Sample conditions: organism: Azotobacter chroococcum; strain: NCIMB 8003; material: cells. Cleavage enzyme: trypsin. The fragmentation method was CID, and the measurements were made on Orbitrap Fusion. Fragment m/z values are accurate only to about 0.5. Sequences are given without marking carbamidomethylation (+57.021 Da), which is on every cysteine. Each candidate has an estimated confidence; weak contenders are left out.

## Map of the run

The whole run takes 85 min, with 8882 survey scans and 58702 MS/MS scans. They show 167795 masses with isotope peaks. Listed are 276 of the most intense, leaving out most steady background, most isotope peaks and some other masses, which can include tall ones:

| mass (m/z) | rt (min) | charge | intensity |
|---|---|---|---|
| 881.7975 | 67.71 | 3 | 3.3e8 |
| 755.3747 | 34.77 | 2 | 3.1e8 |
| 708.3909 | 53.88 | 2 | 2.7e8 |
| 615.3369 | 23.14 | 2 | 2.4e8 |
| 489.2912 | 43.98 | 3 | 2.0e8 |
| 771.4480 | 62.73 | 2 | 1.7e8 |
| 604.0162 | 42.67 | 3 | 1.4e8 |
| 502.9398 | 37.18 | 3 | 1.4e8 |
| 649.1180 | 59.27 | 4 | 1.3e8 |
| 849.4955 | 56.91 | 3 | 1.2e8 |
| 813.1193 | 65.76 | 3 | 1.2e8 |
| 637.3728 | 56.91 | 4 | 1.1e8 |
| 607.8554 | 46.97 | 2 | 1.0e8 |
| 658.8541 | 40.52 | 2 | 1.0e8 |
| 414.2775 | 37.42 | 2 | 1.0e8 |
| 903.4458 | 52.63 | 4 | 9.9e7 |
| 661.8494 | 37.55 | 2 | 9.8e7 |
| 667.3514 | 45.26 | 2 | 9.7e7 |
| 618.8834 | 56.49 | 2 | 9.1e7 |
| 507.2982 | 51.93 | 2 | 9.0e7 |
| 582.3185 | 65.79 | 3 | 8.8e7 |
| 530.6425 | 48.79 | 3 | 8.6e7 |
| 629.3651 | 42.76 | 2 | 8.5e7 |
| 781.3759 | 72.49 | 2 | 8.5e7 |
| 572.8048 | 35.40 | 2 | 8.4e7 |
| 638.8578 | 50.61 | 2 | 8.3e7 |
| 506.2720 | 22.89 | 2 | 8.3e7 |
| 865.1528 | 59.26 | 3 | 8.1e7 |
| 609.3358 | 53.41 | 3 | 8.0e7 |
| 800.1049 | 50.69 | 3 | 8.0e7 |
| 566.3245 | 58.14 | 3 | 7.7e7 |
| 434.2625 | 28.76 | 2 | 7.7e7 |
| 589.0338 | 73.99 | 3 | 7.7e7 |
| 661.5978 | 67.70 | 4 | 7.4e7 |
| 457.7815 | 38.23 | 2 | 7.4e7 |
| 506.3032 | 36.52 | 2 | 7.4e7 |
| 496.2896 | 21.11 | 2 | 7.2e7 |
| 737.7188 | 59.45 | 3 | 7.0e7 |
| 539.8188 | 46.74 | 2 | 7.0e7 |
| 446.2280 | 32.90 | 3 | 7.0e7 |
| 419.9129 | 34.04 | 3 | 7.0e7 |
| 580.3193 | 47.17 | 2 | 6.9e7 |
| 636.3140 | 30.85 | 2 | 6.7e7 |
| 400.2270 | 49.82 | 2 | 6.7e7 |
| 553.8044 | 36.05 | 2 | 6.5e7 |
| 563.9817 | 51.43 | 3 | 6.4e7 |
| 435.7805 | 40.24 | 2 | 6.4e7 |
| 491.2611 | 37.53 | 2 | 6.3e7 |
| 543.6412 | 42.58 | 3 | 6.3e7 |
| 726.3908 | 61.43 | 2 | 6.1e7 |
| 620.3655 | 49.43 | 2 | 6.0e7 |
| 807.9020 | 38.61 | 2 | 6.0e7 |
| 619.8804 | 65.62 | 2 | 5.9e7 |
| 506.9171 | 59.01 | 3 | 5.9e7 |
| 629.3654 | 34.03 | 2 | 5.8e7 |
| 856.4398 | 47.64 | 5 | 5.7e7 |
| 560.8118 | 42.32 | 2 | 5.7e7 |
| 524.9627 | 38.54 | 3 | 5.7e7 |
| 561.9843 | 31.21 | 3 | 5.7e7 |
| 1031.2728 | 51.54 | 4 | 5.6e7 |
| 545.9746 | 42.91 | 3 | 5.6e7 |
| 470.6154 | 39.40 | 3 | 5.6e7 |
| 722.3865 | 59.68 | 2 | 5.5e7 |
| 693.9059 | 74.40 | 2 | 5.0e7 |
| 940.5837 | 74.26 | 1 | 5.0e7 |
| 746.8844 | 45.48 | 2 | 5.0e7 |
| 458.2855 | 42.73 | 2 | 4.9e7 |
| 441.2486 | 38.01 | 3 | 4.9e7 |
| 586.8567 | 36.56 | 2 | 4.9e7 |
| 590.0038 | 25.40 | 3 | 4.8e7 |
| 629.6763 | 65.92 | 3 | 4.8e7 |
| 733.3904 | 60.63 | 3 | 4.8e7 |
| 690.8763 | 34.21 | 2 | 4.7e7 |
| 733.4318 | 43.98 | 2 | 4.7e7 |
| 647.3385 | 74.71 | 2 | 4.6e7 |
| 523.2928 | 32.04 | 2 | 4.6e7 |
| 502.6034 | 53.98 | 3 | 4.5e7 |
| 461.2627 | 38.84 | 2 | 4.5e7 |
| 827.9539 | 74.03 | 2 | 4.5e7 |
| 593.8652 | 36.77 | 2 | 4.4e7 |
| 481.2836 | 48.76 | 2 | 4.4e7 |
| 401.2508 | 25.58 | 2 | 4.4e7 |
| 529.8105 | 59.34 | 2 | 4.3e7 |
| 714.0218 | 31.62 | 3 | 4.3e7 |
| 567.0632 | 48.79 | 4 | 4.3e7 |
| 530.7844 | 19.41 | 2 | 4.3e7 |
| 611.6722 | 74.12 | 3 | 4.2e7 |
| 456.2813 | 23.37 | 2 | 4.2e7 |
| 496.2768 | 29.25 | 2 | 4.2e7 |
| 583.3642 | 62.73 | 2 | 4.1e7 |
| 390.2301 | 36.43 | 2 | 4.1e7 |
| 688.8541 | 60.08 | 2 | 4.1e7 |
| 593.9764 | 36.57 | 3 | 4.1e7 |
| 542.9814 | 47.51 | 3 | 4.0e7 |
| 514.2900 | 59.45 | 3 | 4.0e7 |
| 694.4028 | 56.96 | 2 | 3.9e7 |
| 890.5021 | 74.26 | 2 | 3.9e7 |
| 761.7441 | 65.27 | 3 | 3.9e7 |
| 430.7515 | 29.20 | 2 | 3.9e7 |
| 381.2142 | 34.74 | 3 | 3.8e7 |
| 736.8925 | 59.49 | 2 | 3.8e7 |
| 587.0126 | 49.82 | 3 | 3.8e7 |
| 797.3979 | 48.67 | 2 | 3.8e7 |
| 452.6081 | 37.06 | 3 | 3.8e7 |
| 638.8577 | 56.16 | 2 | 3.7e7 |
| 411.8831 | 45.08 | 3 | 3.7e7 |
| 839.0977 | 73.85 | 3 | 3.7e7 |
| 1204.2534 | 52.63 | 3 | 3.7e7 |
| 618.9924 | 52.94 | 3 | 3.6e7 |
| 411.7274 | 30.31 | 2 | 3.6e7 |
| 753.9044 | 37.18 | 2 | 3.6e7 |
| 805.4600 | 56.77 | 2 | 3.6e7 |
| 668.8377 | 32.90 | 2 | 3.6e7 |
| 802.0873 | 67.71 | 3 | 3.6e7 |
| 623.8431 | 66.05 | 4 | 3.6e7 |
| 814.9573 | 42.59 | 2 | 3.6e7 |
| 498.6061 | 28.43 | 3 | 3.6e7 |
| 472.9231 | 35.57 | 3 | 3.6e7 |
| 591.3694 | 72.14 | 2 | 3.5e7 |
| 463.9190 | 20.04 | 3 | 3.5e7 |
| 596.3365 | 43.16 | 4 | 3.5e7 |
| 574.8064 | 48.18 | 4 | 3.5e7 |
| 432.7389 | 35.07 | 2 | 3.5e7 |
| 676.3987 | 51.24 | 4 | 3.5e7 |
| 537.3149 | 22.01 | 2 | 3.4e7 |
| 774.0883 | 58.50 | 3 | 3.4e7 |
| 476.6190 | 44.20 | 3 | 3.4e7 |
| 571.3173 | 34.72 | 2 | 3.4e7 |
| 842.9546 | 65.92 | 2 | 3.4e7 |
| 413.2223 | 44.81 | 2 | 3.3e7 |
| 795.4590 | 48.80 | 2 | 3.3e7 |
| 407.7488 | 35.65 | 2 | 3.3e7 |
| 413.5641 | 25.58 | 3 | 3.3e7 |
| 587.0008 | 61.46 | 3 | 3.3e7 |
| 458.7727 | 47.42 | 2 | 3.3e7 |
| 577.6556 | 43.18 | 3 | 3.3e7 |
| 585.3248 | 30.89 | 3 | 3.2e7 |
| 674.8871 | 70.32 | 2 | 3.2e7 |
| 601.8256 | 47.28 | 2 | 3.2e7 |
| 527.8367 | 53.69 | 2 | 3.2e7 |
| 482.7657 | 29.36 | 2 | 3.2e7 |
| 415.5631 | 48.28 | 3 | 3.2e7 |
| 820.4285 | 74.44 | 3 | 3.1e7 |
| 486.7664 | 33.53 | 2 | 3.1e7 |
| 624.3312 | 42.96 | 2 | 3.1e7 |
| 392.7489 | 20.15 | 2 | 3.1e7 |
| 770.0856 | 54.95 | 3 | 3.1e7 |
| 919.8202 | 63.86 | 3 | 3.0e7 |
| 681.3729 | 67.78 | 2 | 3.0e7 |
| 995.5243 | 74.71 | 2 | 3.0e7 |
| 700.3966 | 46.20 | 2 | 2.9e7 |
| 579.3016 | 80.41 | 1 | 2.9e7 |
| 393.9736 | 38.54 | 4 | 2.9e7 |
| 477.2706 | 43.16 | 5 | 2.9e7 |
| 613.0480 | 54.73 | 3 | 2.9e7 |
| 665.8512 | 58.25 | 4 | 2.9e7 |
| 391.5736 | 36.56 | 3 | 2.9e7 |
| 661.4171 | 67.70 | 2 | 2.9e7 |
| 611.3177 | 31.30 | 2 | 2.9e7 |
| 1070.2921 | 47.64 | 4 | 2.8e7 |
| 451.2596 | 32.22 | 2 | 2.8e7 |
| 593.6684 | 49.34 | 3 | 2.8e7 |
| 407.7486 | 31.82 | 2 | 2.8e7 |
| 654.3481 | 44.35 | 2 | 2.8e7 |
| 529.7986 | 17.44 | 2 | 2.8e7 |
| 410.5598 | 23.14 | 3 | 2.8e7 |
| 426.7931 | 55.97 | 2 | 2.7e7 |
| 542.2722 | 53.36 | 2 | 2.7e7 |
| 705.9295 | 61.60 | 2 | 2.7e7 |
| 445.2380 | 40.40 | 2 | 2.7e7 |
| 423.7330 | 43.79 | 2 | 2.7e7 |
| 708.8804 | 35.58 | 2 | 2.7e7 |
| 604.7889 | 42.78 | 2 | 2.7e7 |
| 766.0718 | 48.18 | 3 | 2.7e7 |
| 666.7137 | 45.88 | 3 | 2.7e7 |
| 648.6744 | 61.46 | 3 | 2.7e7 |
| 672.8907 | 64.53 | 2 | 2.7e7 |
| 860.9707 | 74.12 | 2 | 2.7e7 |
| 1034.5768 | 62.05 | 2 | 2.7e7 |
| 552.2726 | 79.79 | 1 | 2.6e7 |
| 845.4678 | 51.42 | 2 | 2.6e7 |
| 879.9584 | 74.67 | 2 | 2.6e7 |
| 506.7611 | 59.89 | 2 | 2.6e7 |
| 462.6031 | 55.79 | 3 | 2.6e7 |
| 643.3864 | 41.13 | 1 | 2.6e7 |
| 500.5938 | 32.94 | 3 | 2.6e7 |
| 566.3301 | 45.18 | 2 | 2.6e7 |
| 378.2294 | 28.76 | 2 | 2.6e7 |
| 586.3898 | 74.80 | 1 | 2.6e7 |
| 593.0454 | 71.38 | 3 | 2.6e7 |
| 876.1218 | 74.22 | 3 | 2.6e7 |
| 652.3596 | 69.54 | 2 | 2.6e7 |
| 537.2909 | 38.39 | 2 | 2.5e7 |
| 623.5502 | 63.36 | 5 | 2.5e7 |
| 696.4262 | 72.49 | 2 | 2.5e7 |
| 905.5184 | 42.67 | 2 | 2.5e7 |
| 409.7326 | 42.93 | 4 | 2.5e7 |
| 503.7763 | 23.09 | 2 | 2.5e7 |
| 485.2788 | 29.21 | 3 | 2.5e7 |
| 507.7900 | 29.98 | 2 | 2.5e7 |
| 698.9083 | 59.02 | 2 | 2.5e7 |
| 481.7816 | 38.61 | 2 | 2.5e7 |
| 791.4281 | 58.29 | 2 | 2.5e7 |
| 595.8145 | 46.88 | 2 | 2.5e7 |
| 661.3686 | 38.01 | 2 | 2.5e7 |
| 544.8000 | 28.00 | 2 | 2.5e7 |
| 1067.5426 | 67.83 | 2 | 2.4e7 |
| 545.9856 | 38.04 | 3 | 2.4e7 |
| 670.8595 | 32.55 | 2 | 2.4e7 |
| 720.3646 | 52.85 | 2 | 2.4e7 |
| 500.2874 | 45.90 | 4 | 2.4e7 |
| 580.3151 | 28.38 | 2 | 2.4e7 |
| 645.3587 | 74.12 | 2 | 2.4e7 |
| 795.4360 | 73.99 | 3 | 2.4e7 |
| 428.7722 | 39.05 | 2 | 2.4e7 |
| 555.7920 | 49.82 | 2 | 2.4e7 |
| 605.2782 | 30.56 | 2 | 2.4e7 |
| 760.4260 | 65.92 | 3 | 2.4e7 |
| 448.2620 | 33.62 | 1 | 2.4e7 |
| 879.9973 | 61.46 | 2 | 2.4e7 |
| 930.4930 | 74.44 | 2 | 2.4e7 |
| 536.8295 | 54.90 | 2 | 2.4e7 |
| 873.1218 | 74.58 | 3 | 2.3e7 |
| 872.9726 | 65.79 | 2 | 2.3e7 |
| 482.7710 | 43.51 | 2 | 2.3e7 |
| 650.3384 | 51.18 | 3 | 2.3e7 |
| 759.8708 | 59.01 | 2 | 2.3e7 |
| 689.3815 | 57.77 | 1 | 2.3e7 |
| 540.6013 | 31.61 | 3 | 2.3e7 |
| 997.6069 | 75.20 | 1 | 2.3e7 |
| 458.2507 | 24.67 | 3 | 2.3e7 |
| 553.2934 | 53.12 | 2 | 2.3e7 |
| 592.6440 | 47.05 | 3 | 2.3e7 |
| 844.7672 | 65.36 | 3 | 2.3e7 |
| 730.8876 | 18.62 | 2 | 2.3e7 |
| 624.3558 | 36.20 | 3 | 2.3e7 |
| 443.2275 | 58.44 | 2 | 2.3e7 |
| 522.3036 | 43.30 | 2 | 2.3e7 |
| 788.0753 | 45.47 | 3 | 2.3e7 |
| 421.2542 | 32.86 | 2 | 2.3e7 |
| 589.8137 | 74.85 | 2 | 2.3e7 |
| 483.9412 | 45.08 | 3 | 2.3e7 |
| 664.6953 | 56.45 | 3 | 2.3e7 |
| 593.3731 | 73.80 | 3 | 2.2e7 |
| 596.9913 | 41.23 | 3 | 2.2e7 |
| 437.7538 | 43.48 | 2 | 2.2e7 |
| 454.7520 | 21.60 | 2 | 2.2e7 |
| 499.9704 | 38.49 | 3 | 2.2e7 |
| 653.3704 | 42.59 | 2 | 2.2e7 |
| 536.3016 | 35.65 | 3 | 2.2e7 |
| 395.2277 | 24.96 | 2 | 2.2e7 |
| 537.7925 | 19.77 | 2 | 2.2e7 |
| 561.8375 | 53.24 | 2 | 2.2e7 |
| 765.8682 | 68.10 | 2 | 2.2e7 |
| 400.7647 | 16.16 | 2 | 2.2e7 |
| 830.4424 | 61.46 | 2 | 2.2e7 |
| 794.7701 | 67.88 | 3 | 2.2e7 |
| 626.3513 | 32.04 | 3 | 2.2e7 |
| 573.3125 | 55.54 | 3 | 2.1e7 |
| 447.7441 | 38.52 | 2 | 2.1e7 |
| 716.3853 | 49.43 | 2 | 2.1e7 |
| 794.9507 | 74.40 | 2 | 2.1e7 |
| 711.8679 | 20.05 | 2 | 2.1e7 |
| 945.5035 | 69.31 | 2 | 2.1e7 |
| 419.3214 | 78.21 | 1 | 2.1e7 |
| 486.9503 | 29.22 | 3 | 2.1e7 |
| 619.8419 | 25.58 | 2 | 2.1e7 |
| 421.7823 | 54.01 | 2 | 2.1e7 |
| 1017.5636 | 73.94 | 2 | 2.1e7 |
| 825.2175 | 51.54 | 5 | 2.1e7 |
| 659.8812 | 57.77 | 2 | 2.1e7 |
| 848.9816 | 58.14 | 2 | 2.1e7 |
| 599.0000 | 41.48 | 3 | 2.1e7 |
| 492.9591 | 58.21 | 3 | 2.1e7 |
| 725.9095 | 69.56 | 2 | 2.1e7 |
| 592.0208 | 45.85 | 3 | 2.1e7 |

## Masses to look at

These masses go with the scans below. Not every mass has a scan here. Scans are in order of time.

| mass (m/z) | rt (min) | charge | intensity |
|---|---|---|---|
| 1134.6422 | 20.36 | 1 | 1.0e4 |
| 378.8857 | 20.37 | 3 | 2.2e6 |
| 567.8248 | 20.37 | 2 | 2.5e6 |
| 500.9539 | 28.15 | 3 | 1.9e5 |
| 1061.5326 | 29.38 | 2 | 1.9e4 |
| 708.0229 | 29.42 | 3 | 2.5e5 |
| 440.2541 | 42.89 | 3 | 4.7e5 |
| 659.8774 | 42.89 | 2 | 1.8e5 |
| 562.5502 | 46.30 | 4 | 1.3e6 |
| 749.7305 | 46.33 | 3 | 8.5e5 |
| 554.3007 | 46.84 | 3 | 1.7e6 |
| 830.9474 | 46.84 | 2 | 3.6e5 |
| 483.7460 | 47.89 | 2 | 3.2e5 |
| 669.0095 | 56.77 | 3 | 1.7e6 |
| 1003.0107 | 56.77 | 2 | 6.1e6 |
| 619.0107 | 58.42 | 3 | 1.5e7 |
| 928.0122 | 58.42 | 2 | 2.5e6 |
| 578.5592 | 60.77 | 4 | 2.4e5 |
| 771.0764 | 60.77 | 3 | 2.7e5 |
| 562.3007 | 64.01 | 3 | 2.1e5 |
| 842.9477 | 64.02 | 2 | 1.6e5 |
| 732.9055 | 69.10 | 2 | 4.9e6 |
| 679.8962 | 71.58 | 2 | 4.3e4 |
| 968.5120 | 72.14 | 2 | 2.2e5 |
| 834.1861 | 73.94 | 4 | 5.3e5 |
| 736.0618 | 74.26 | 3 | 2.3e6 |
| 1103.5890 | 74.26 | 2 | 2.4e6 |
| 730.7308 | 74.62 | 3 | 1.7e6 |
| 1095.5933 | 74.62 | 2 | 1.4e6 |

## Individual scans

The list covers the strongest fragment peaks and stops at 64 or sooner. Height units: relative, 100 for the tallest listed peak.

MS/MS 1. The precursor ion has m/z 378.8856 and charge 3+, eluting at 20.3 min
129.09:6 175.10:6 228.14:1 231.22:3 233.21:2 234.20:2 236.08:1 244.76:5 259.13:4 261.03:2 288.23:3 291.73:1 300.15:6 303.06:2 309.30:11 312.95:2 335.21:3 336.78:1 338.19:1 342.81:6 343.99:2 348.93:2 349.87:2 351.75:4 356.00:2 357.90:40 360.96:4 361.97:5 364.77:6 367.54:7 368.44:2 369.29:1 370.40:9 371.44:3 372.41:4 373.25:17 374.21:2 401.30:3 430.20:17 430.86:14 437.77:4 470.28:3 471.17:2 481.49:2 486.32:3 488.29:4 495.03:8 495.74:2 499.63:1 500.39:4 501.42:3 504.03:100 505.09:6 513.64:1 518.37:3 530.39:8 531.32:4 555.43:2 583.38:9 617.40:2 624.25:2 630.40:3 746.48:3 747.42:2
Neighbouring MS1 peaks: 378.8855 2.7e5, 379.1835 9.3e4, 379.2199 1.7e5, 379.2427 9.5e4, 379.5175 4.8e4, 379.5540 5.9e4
Candidate sequences:
1. KFLEENAKR - almost certain, 99%
Identified fragments: y1 175.10; y4 2+ 244.76; y5 2+ 309.30; y7 2+ 430.20; y4 488.29; y8-H2O 2+ 495.03; y8 2+ 504.03; b4 518.37; y6 746.48; y6 iso1 747.42

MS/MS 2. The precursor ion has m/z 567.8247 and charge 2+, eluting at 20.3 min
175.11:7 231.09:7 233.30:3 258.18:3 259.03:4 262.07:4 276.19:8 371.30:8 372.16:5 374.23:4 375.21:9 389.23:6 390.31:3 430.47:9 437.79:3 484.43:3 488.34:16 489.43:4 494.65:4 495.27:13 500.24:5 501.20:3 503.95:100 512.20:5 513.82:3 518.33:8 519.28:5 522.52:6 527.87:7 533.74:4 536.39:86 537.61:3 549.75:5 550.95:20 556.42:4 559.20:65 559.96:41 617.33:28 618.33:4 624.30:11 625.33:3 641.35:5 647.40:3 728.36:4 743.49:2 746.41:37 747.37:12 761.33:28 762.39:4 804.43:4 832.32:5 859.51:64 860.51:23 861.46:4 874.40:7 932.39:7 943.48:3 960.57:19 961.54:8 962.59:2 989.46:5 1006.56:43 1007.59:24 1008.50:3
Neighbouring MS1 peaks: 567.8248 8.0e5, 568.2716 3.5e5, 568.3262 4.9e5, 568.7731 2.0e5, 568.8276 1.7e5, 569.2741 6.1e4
The same neutral mass as scan 1, in a different charge state and at about the same time. Shared peaks include that scan's b4, y1, y4, y6, y7 2+ and y8 2+.
Candidate sequences:
1. KFLEENAKR - almost certain, 99%
Identified fragments: y1 175.11; b2-H2O 258.18; b2 276.19; b3-H2O 371.30; y3 374.23; b3 389.23; y7 2+ 430.47; y4 488.34; y4 iso1 489.43; b4-H2O 500.24; y8 2+ 503.95; b4 518.33; precursor-H2O 2+ 559.20; y5 617.33; y5 iso1 618.33; b5 647.40; y6-H2O 728.36; b6-H2O 743.49; y6 746.41; y6 iso1 747.37; b6 761.33; b6 iso1 762.39; a7 804.43; y7 859.51; y7 iso1 860.51; b8-NH3 943.48; b8 960.57; b8 iso1 961.54; y8 1006.56; y8 iso1 1007.59

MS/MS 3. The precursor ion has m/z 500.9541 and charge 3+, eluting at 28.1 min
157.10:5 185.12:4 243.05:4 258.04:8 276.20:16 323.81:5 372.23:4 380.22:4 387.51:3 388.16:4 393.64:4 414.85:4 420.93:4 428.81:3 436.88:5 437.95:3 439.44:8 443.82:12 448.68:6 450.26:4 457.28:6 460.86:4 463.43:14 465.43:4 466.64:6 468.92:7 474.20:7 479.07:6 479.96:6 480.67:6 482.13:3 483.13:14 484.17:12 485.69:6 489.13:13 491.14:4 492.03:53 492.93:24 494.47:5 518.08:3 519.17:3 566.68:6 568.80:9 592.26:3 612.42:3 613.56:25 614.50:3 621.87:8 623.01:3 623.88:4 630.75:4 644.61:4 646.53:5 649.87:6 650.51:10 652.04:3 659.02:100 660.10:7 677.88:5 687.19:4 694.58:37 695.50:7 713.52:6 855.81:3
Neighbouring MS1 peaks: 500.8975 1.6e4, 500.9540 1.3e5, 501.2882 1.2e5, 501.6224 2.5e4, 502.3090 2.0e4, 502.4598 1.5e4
Candidate sequences:
1. LAGEKLNEKLEEK - almost certain, 99%
Identified fragments: a2 157.10; b2 185.12; y2 276.20; y12 3+ 463.43; b9-H2O 2+ 483.13; b9 2+ 492.03; b6 612.42; b11 2+ 613.56; y11 2+ 659.02; y12 2+ 694.58

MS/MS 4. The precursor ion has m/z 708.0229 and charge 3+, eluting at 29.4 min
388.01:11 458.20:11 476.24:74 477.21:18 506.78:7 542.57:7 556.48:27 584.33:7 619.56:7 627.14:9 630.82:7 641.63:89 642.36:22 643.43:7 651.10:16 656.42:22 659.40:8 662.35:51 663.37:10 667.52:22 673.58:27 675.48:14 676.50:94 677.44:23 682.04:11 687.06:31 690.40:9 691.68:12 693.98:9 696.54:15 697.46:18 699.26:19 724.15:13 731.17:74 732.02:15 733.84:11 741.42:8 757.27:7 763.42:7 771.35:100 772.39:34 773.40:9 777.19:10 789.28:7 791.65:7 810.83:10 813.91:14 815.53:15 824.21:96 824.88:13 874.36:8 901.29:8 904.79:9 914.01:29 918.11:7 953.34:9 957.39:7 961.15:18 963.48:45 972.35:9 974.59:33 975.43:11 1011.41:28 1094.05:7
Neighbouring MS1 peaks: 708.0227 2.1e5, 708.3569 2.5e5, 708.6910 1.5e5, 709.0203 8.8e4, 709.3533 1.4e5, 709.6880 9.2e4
Candidate sequences:
1. AEAIRDDLARPHDADATER - almost certain, 99%
Identified fragments: y4-H2O or y8 2+ 458.20; y4 476.24; y4 iso1 477.21; b10 2+ 556.48; y10 2+ 584.33; y17 3+ 641.63; b6 656.42; y6 662.35; y6 iso1 663.37; b12 2+ 673.58; y12 2+ 676.50; b13 2+ 731.17; y13 2+ 733.84; b7 771.35; b7 iso1 772.39; y7 777.19; y14 2+ 791.65; b15 2+ 824.21; b18 2+ 974.59; y9 1011.41

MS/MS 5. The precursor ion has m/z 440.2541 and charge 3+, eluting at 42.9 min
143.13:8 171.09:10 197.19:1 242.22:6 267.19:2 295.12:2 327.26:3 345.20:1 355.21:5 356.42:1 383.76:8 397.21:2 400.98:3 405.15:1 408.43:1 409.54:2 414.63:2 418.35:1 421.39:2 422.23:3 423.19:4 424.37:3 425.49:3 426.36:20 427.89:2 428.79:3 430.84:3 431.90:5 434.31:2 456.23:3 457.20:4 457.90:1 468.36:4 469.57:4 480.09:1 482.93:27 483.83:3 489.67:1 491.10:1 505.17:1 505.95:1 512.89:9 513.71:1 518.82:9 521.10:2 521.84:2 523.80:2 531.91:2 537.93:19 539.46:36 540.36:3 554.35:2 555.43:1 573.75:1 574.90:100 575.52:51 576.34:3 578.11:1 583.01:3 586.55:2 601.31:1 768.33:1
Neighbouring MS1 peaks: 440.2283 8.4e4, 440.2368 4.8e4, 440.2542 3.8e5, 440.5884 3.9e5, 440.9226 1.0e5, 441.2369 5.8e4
Candidate sequences:
1. GLALLCHPNPVK - almost certain, 99%
Identified fragments: a2 143.13; b2 171.09; b3 242.22; b4 355.21; y7 2+ 426.36; b8 2+ 431.90; y4 457.20; b5 468.36; y8 2+ 482.93; y9 2+ 539.46; y10 2+ 574.90

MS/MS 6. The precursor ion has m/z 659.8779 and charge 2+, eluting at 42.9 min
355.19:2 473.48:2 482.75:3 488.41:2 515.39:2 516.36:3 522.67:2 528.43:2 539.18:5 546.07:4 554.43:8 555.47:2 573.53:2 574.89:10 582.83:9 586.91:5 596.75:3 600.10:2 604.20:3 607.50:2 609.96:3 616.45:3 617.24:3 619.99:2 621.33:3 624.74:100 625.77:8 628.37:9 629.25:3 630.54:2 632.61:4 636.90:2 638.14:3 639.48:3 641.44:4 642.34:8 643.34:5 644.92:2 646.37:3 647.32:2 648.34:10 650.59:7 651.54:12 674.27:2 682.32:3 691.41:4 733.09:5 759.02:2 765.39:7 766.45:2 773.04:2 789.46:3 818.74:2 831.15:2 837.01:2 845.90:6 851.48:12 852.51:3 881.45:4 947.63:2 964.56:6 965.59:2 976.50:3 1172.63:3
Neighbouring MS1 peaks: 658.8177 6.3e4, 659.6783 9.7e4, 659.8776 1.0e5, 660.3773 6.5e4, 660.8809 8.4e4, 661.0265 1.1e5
Same neutral mass as scan 5, at another charge and at about the same time. Shared peaks include that scan's b4, y8 2+ and y10 2+.
Candidate sequences:
1. GLALLCHPNPVK - almost certain, 99%
Identified fragments: b4 355.19; y8 2+ 482.75; y5 554.43; y5 iso1 555.47; y10 2+ 574.89; b6 628.37; b6 iso1 629.25; y6 691.41; b7 765.39; b7 iso1 766.45; y7 851.48; y7 iso1 852.51; y8 964.56; y8 iso1 965.59; b9 976.50; b11 1172.63

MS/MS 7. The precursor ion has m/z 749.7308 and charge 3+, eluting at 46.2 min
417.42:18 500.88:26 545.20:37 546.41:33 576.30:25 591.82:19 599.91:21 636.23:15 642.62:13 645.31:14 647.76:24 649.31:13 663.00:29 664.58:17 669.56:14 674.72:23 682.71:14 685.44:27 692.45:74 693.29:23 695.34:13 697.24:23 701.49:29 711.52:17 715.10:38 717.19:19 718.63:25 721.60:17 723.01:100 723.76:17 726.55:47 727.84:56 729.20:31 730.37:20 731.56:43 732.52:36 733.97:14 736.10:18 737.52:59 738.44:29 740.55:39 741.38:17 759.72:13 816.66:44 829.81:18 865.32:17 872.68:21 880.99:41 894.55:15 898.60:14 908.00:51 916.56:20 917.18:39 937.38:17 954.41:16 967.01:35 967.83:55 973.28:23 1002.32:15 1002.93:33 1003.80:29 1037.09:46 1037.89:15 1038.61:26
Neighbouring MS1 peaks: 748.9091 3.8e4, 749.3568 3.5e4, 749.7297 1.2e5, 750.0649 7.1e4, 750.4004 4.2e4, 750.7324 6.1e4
Candidate sequences:
1. ATAATAENVAAFEARRAELER - almost certain, 99%
Identified fragments: y3 417.42; y11 2+ 674.72; y13 2+ 759.72; y14 2+ 816.66; y15 2+ 880.99; y17 2+ 967.01; y18 2+ 1002.93; b20 2+ 1037.09

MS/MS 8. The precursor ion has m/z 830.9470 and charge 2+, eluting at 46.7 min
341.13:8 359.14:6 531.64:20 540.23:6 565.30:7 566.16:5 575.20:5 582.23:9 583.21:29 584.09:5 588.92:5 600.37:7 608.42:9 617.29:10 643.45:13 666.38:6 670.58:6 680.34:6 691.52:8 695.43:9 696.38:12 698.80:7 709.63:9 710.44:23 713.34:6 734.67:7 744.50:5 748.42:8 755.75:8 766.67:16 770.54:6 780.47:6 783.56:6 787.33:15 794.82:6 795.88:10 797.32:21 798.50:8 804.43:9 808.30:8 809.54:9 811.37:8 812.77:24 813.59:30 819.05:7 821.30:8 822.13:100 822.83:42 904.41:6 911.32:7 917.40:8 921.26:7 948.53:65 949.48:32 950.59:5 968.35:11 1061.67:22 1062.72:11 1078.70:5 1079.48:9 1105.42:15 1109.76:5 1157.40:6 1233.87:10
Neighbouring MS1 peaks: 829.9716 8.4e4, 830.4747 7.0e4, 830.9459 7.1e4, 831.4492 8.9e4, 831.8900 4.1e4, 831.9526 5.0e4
Candidate sequences:
1. QLGEGDLPAATASFKR - almost certain, 99%
Identified fragments: y10 2+ 531.64; b6-H2O 582.23; b6-NH3 583.21; b6-NH3 iso1 584.09; y11 2+ 588.92; b6 600.37; y5 608.42; y12 2+ 617.29; y6-H2O 691.52; b7-H2O 695.43; b7-NH3 696.38; y6 709.63; y14 2+ 710.44; b7 713.34; y7 780.47; precursor-H2O 2+ 822.13; precursor-NH3 2+ 822.83; y9 948.53; y9 iso1 949.48; y10 1061.67; y10 iso1 1062.72; y12 1233.87

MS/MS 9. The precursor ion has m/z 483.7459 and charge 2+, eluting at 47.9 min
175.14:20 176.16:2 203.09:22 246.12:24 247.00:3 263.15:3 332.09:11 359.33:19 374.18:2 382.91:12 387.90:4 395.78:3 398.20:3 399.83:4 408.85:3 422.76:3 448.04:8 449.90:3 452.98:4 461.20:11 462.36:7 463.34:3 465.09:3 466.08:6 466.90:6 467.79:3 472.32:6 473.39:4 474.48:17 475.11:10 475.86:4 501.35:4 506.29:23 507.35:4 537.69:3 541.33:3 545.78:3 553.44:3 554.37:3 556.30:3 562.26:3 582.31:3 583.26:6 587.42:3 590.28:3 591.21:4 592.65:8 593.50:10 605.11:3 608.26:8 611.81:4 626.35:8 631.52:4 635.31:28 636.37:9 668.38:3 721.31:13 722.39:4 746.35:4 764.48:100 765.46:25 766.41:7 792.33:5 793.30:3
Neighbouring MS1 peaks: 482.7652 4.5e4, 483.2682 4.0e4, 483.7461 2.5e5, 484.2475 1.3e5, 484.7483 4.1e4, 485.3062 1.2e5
Candidate sequences:
1. AMEEFLAR - almost certain, 99%
Identified fragments: y1 or a2 175.14; b2 203.09; y2 246.12; b3 332.09; y3 359.33; y6 2+ 382.91; b4 461.20; y4 506.29; y4 iso1 507.35; b5-H2O 590.28; b5 608.26; y5 635.31; y5 iso1 636.37; b6 721.31; b6 iso1 722.39; y6-H2O 746.35; y6 764.48; y6 iso1 765.46; b7 792.33; b7 iso1 793.30

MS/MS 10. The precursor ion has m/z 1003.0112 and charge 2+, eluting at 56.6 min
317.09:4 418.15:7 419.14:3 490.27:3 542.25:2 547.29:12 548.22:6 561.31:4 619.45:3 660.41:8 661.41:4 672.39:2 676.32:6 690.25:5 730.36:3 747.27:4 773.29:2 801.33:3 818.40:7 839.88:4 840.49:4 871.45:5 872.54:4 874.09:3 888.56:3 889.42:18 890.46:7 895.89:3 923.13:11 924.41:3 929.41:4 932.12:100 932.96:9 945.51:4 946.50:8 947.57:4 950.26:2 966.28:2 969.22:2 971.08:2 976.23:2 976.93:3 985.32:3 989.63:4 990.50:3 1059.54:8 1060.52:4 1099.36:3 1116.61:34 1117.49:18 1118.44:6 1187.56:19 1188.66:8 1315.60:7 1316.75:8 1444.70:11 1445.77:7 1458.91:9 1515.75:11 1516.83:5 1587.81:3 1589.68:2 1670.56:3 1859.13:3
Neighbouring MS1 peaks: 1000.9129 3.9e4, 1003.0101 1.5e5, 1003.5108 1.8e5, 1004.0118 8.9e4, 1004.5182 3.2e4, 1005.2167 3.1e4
Candidate sequences:
1. AAPSYAEQAGGNDLLETGIK - almost certain, 99%
Identified fragments: y3 317.09; y4 418.15; y4 iso1 419.14; b5 490.27; y5 547.29; b6 561.31; y6 660.41; y6 iso1 661.41; b7-H2O 672.39; b7 690.25; b8-NH3 801.33; b8 818.40; y16 2+ 839.88; y8 888.56; b9 889.42; b9 iso1 890.46; y18-H2O 2+ 923.13; b10-NH3 929.41; y18 2+ 932.12; b10 946.50; b10 iso1 947.57; y10 1059.54; y10 iso1 1060.52; y11 1116.61; b12 1117.49; b12 iso1 1118.44; y12 1187.56; y12 iso1 1188.66; y13 1315.60; y14 1444.70; y14 iso1 1445.77; y15 1515.75; y15 iso1 1516.83; b16 1587.81

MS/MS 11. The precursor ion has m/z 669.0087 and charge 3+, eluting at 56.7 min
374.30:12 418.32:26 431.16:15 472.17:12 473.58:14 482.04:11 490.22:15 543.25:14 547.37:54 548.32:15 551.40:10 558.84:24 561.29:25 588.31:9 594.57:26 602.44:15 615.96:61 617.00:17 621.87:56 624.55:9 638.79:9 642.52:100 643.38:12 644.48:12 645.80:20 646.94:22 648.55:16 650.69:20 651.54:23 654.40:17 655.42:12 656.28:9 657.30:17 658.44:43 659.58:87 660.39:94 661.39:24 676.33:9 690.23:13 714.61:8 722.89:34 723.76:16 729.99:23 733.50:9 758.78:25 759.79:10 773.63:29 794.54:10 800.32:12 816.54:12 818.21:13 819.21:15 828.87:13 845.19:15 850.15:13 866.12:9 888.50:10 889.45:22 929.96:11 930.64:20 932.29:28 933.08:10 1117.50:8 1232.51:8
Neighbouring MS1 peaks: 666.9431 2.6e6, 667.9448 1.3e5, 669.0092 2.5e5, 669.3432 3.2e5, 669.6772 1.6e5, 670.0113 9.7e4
Same neutral mass as scan 10, at another charge and at about the same time. Recurring here: scan 10's b6, b9, b12, y4, y5, y6, y8 and y18 2+.
Candidate sequences:
1. AAPSYAEQAGGNDLLETGIK - almost certain, 99%
Identified fragments: y4 418.32; b5 490.22; b6-H2O 543.25; y5 547.37; y5 iso1 548.32; y11 2+ 558.84; b6 561.29; y12 2+ 594.57; y13 2+ 658.44; y6 660.39; y6 iso1 661.39; y14 2+ 722.89; b15 2+ 729.99; y7 773.63; b16 2+ 794.54; b17 2+ 845.19; y8 888.50; b9 889.45; b19 2+ 929.96; y18 2+ 932.29; b12 1117.50; b13 1232.51

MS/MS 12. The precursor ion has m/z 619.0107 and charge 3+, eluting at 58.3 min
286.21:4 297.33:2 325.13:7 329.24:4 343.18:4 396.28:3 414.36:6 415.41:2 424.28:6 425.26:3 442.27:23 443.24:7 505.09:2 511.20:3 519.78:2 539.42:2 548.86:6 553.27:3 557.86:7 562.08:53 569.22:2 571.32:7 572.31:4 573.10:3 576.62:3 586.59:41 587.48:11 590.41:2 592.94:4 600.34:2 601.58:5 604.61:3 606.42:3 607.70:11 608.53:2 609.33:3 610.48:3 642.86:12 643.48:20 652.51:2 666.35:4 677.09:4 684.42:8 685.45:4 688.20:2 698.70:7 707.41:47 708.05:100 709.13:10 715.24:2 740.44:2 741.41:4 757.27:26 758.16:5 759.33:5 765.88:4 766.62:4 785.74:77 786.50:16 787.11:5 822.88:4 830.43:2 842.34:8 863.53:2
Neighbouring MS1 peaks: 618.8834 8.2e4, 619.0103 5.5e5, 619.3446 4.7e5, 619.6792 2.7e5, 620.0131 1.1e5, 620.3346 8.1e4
Candidate sequences:
1. GDLGVEIGDAELVGVQKR - highly likely, 90%
Identified fragments: b4 343.18; b5 442.27; b5 iso1 443.24; y16 3+ 562.08; b6 571.32; y11 2+ 586.59; y12 2+ 642.86; b7 684.42; b7 iso1 685.45; y13 2+ 707.41; b8 741.41; y14 2+ 757.27; y15 2+ 785.74; y16 2+ 842.34

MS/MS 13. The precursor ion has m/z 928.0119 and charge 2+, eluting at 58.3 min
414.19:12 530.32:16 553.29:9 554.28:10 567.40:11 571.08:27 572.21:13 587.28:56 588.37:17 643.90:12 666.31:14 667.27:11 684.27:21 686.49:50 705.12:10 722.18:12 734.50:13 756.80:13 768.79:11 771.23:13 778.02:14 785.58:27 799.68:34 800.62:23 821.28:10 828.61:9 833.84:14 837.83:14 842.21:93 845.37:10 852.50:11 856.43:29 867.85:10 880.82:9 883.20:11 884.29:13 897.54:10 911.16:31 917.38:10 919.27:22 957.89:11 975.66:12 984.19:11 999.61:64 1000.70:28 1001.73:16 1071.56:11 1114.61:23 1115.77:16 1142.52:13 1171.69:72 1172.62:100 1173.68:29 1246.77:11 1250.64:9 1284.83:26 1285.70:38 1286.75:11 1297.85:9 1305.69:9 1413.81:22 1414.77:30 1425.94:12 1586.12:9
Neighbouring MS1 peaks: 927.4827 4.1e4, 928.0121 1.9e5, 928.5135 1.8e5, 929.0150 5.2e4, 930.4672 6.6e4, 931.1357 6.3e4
Same neutral mass as scan 12, at another charge and at about the same time. Recurring here: scan 12's b7, y15 2+ and y16 2+.
Candidate sequences:
1. GDLGVEIGDAELVGVQKR - almost certain, 99%
Identified fragments: a5 or y3-NH3 414.19; y4 530.32; b6-H2O 553.29; y5 587.28; y5 iso1 588.37; b7-H2O 666.31; b7 684.27; y6 686.49; y15 2+ 785.58; y7 799.68; y16 2+ 842.21; b9 856.43; precursor-H2O 2+ 919.27; y9 999.61; y9 iso1 1000.70; y10 1114.61; y10 iso1 1115.77; y11 1171.69; b13-H2O 1250.64; y12 1284.83; y13 1413.81

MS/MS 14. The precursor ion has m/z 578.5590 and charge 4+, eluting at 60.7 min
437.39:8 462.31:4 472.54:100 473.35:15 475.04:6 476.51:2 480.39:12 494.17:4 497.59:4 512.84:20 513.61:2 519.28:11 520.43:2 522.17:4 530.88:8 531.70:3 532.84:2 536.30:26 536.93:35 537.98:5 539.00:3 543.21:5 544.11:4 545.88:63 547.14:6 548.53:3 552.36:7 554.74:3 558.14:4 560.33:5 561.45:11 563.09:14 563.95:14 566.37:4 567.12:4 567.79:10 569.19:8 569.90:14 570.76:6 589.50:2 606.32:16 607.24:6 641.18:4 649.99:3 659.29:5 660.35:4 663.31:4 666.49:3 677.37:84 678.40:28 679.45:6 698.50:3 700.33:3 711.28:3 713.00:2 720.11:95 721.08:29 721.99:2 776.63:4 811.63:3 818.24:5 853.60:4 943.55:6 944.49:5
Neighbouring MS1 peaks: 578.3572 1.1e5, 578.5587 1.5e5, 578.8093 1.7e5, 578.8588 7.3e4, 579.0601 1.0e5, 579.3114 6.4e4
Candidate sequences:
1. DGRFVERIGFFNPVASGSEVK - almost certain, 99%
Identified fragments: y9 2+ 437.39; y4 462.31; b12 3+ 480.39; b13 3+ 512.84; y5 519.28; y5 iso1 520.43; y15 3+ 536.93; b14 3+ 545.88; y11 2+ 567.79; y6 606.32; y6 iso1 607.24; y7 677.37; y7 iso1 678.40; b12 2+ 720.11

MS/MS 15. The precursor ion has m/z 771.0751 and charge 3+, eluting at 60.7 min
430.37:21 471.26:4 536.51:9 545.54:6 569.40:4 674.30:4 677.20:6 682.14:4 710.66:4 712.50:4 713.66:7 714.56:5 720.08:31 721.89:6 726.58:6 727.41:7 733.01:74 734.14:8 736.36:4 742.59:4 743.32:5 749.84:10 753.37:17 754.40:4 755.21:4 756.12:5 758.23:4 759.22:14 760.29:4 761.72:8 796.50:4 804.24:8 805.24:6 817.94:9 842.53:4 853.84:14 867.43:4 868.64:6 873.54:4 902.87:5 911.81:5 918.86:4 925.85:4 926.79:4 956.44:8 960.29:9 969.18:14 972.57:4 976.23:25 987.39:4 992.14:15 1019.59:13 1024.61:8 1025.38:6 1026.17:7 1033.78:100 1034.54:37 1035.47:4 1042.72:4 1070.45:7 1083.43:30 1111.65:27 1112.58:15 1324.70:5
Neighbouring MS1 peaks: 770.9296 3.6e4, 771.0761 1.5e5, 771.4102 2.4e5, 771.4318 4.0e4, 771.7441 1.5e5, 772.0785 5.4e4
Candidate sequences:
1. DGRFVERIGFFNPVASGSEVK - almost certain, 99%
Identified fragments: y7 677.20; b12 2+ 720.08; y14 2+ 726.58; y20 3+ 733.01; b14 2+ 817.94; b7-H2O 842.53; b15 2+ 853.84; y9 873.54; b8-NH3 956.44; b18 2+ 969.18; y10 987.39; y18 2+ 992.14; b19 2+ 1033.78; b20 2+ 1083.43; b11 1324.70

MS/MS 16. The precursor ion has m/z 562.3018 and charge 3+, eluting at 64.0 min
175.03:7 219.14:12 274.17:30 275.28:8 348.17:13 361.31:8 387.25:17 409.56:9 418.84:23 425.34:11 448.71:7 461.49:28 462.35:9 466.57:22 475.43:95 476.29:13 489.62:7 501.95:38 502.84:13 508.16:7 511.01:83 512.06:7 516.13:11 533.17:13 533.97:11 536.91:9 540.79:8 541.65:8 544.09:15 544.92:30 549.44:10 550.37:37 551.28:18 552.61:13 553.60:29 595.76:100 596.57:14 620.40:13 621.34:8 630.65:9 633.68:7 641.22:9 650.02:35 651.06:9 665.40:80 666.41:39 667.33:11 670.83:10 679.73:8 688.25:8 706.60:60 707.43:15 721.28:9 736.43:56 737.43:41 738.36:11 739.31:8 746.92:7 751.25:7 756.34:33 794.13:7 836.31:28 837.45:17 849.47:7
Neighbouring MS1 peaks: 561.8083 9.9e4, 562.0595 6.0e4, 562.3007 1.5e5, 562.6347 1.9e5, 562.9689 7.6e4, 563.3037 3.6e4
Candidate sequences:
1. RGFSTATDLADYLVR - almost certain, 99%
Identified fragments: y1 175.03; y2 274.17; y3 387.25; b8 2+ 418.84; y7 2+ 425.34; b9 2+ 475.43; b10-H2O 2+ 501.95; b10 2+ 511.01; y4 550.37; y4 iso1 551.28; b6 620.40; b12 2+ 650.02; y5 665.40; y5 iso1 666.41; b13 2+ 706.60; b7 721.28; y6 736.43; b14-H2O 2+ 746.92; b14 2+ 756.34; b8 836.31; b8 iso1 837.45; y7 849.47

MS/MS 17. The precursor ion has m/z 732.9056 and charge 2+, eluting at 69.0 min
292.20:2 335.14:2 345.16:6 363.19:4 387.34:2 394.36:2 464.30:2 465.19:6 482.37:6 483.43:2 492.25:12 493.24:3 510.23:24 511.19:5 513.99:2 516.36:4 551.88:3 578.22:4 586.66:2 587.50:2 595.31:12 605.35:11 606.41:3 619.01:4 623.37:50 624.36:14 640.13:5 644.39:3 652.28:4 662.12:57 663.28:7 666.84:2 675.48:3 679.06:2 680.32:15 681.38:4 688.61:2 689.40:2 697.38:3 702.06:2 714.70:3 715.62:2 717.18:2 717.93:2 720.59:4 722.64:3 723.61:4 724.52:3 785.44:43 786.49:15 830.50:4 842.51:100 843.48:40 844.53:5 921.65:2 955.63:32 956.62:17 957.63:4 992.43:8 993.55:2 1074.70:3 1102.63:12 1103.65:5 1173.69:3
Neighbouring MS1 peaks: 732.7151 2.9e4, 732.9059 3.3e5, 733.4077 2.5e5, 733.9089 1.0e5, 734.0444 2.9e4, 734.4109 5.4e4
Candidate sequences:
1. SGFAFIGPTAEVIR - almost certain, 99%
Identified fragments: b4-H2O 345.16; b4 363.19; y3 387.34; b5-H2O 492.25; b5 510.23; b5 iso1 511.19; y4 516.36; y10 2+ 551.88; a6 595.31; b6-H2O 605.35; b6-H2O iso1 606.41; b6 623.37; b6 iso1 624.36; b7 680.32; b7 iso1 681.38; y7 785.44; y7 iso1 786.49; y8 842.51; y8 iso1 843.48; y9 955.63; y9 iso1 956.62; y10 1102.63; y10 iso1 1103.65; y11 1173.69

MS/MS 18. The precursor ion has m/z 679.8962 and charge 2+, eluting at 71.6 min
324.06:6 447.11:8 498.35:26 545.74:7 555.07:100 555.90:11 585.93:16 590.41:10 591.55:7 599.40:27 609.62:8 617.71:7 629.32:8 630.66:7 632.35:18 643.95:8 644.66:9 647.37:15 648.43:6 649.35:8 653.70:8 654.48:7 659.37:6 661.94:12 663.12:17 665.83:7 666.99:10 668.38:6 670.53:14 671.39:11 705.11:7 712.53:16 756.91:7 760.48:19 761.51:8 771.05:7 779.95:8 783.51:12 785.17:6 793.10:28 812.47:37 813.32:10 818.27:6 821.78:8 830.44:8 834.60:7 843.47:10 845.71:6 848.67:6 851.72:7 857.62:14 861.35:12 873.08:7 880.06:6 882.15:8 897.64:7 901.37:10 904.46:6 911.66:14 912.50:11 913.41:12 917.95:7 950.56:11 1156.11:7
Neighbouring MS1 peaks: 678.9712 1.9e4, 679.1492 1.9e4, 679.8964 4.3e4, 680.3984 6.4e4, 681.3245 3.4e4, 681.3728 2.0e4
Candidate sequences:
1. YSPVEALTPLIR - almost certain, 99%
Identified fragments: b4 447.11; y4 498.35; y10 2+ 555.07; y5 599.40; b6-H2O 629.32; b6 647.37; b6 iso1 648.43; y6 712.53; b7 760.48; b7 iso1 761.51; y7 783.51; b8-H2O 843.47; b8 861.35

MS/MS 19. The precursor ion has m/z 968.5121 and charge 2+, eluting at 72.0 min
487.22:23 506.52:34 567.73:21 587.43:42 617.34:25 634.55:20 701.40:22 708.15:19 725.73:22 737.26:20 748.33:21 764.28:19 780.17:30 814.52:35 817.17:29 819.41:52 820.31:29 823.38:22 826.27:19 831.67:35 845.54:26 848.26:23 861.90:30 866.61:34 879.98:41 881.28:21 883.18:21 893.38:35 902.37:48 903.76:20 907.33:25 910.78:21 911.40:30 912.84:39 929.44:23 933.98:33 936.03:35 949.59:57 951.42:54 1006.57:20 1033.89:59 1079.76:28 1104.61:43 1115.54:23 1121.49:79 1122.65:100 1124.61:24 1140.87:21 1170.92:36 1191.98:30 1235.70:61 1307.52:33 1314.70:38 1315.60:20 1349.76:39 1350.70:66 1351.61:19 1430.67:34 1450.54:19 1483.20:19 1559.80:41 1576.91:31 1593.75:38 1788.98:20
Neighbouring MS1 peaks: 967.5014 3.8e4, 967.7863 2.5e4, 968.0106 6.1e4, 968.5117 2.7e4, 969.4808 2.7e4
Candidate sequences:
1. NMIQVDLNGTTLQYPTK - about even, 55%
Identified fragments: b4 487.22; b6 701.40; y13 2+ 725.73; b7 814.52; b8-NH3 or y16 2+ 911.40; y8 951.42; y10 1122.65; y11 1235.70; y12 1350.70; y12 iso1 1351.61

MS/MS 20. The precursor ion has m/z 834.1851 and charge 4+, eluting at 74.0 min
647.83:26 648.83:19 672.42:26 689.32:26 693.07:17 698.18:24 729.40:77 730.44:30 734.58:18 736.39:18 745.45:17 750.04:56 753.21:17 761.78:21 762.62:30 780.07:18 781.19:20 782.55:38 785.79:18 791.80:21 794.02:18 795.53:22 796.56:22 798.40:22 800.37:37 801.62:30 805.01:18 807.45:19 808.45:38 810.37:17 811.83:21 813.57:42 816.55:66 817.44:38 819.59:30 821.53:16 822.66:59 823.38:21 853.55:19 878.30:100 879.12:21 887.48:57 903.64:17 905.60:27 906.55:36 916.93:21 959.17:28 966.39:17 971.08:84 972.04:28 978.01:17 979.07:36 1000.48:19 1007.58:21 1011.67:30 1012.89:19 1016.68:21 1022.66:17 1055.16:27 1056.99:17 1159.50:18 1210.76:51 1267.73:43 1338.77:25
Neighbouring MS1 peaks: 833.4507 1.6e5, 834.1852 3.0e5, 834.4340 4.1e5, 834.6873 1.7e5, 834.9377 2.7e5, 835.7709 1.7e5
Candidate sequences: no reliable match

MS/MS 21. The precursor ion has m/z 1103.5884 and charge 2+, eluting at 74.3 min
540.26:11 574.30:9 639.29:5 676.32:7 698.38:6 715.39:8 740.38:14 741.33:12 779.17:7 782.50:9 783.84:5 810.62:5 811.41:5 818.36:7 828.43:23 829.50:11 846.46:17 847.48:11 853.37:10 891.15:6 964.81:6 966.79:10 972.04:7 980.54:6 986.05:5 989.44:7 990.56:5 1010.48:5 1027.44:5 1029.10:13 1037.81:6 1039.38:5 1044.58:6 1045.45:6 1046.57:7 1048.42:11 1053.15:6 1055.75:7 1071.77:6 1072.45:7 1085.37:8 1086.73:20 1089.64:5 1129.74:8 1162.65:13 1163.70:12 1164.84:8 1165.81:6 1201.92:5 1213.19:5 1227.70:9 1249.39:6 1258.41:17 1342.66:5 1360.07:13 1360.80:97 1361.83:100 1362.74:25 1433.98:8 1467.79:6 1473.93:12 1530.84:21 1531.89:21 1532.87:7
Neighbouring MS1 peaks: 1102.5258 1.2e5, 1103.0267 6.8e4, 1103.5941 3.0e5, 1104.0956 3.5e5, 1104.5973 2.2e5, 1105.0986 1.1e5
Candidate sequences:
1. TQGM(+15.99)ELGLPTPVIITVYSDR - almost certain, 99%
Identified fragments: y4 540.26; y5 639.29; b6 676.32; b7-H2O 715.39; y6 740.38; a8 818.36; b8-H2O 828.43; b8-H2O iso1 829.50; b8 846.46; b8 iso1 847.48; y7 853.37; b10-NH3 1027.44; b10 1044.58; y19 2+ 1053.15; y10 1162.65; y12-H2O 1342.66; y12 1360.80; y12 iso1 1361.83; y13 1473.93; y14 1530.84; y14 iso1 1531.89

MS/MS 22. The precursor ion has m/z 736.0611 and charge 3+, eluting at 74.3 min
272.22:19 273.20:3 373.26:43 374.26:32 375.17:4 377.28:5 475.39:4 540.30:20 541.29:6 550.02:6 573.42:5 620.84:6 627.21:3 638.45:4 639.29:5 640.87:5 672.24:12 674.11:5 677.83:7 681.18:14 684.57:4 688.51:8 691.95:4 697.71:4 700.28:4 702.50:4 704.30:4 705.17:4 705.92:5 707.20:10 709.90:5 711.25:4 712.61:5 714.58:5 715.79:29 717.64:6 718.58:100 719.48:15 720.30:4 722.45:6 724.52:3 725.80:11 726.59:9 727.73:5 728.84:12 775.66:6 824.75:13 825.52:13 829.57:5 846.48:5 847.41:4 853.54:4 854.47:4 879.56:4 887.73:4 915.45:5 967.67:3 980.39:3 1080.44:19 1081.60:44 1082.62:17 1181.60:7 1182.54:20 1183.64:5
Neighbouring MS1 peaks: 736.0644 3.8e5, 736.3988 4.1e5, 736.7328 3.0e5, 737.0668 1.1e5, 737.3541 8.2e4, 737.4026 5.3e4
The same neutral mass as scan 21, at another charge and at about the same time. Shared peaks include scan 21's b8, y4, y5 and y7.
Candidate sequences:
1. TQGM(+15.99)ELGLPTPVIITVYSDR - highly likely, 90%
Identified fragments: y2-H2O 272.22; y3 377.28; y4 540.30; y4 iso1 541.29; b12 2+ 620.84; y5 639.29; y12 2+ 681.18; y13-H2O 2+ or y13-NH3 2+ 728.84; b8 846.48; b8 iso1 847.41; y7 853.54

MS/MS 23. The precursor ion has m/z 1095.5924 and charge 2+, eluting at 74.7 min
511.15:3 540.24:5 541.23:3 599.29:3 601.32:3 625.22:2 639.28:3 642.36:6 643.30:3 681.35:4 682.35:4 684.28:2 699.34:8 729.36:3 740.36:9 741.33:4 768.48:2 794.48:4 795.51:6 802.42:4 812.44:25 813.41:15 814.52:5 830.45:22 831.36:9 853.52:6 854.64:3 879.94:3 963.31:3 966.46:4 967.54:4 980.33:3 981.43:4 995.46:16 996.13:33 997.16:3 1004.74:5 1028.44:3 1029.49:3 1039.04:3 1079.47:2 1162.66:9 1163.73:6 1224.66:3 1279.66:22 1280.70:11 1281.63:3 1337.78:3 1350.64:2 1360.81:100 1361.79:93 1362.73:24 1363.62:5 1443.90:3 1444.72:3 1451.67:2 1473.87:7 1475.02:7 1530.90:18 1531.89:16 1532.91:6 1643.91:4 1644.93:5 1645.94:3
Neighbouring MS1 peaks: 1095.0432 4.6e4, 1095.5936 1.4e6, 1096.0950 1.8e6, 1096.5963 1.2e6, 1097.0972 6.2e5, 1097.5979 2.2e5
Compared with scan 22, the neutral mass is about 15.99 Da lighter. Shared peaks include that scan's y4, y5 and y7. Moved by the same mass: scan 22's b8 to 830.45.
Candidate sequences:
1. TQGMELGLPTPVIITVYSDR - almost certain, 99%
Identified fragments: y4 540.24; y5 639.28; b6-H2O 642.36; b7-H2O 699.34; y6 740.36; y6 iso1 741.33; a8 802.42; b8-H2O 812.44; b8 830.45; b8 iso1 831.36; y7 853.52; y7 iso1 854.64; y8 966.46; b10 1028.44; y10 1162.66; y10 iso1 1163.73; b12 1224.66; b13 1337.78; y12 1360.81; y12 iso1 1361.79; y13 1473.87; y13 iso1 1475.02; y14 1530.90; y14 iso1 1531.89; y15 1643.91

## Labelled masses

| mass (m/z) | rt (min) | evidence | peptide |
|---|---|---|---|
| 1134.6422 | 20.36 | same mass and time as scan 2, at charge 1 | KFLEENAKR |
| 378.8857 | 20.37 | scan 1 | KFLEENAKR |
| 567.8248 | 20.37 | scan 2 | KFLEENAKR |
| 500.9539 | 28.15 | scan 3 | LAGEKLNEKLEEK |
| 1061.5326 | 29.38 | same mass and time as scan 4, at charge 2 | AEAIRDDLARPHDADATER |
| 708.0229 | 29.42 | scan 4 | AEAIRDDLARPHDADATER |
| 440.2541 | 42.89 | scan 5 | GLALLCHPNPVK |
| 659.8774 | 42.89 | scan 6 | GLALLCHPNPVK |
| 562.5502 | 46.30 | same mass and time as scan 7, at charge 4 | ATAATAENVAAFEARRAELER |
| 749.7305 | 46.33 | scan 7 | ATAATAENVAAFEARRAELER |
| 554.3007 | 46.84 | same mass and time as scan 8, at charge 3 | QLGEGDLPAATASFKR |
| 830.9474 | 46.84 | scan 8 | QLGEGDLPAATASFKR |
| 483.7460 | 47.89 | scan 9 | AMEEFLAR |
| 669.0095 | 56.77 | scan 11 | AAPSYAEQAGGNDLLETGIK |
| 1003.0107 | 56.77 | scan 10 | AAPSYAEQAGGNDLLETGIK |
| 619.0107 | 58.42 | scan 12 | GDLGVEIGDAELVGVQKR |
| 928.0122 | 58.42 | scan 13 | GDLGVEIGDAELVGVQKR |
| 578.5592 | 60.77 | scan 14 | DGRFVERIGFFNPVASGSEVK |
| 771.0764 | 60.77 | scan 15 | DGRFVERIGFFNPVASGSEVK |
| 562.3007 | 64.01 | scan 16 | RGFSTATDLADYLVR |
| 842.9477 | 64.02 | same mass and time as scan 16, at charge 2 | RGFSTATDLADYLVR |
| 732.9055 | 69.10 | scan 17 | SGFAFIGPTAEVIR |
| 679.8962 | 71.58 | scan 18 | YSPVEALTPLIR |
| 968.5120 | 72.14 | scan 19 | NMIQVDLNGTTLQYPTK (uncertain) |
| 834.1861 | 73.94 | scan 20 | unknown |
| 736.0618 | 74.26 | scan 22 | TQGM(+15.99)ELGLPTPVIITVYSDR |
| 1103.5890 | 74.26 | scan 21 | TQGM(+15.99)ELGLPTPVIITVYSDR |
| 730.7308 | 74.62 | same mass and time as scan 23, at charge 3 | TQGMELGLPTPVIITVYSDR |
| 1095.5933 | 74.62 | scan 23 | TQGMELGLPTPVIITVYSDR |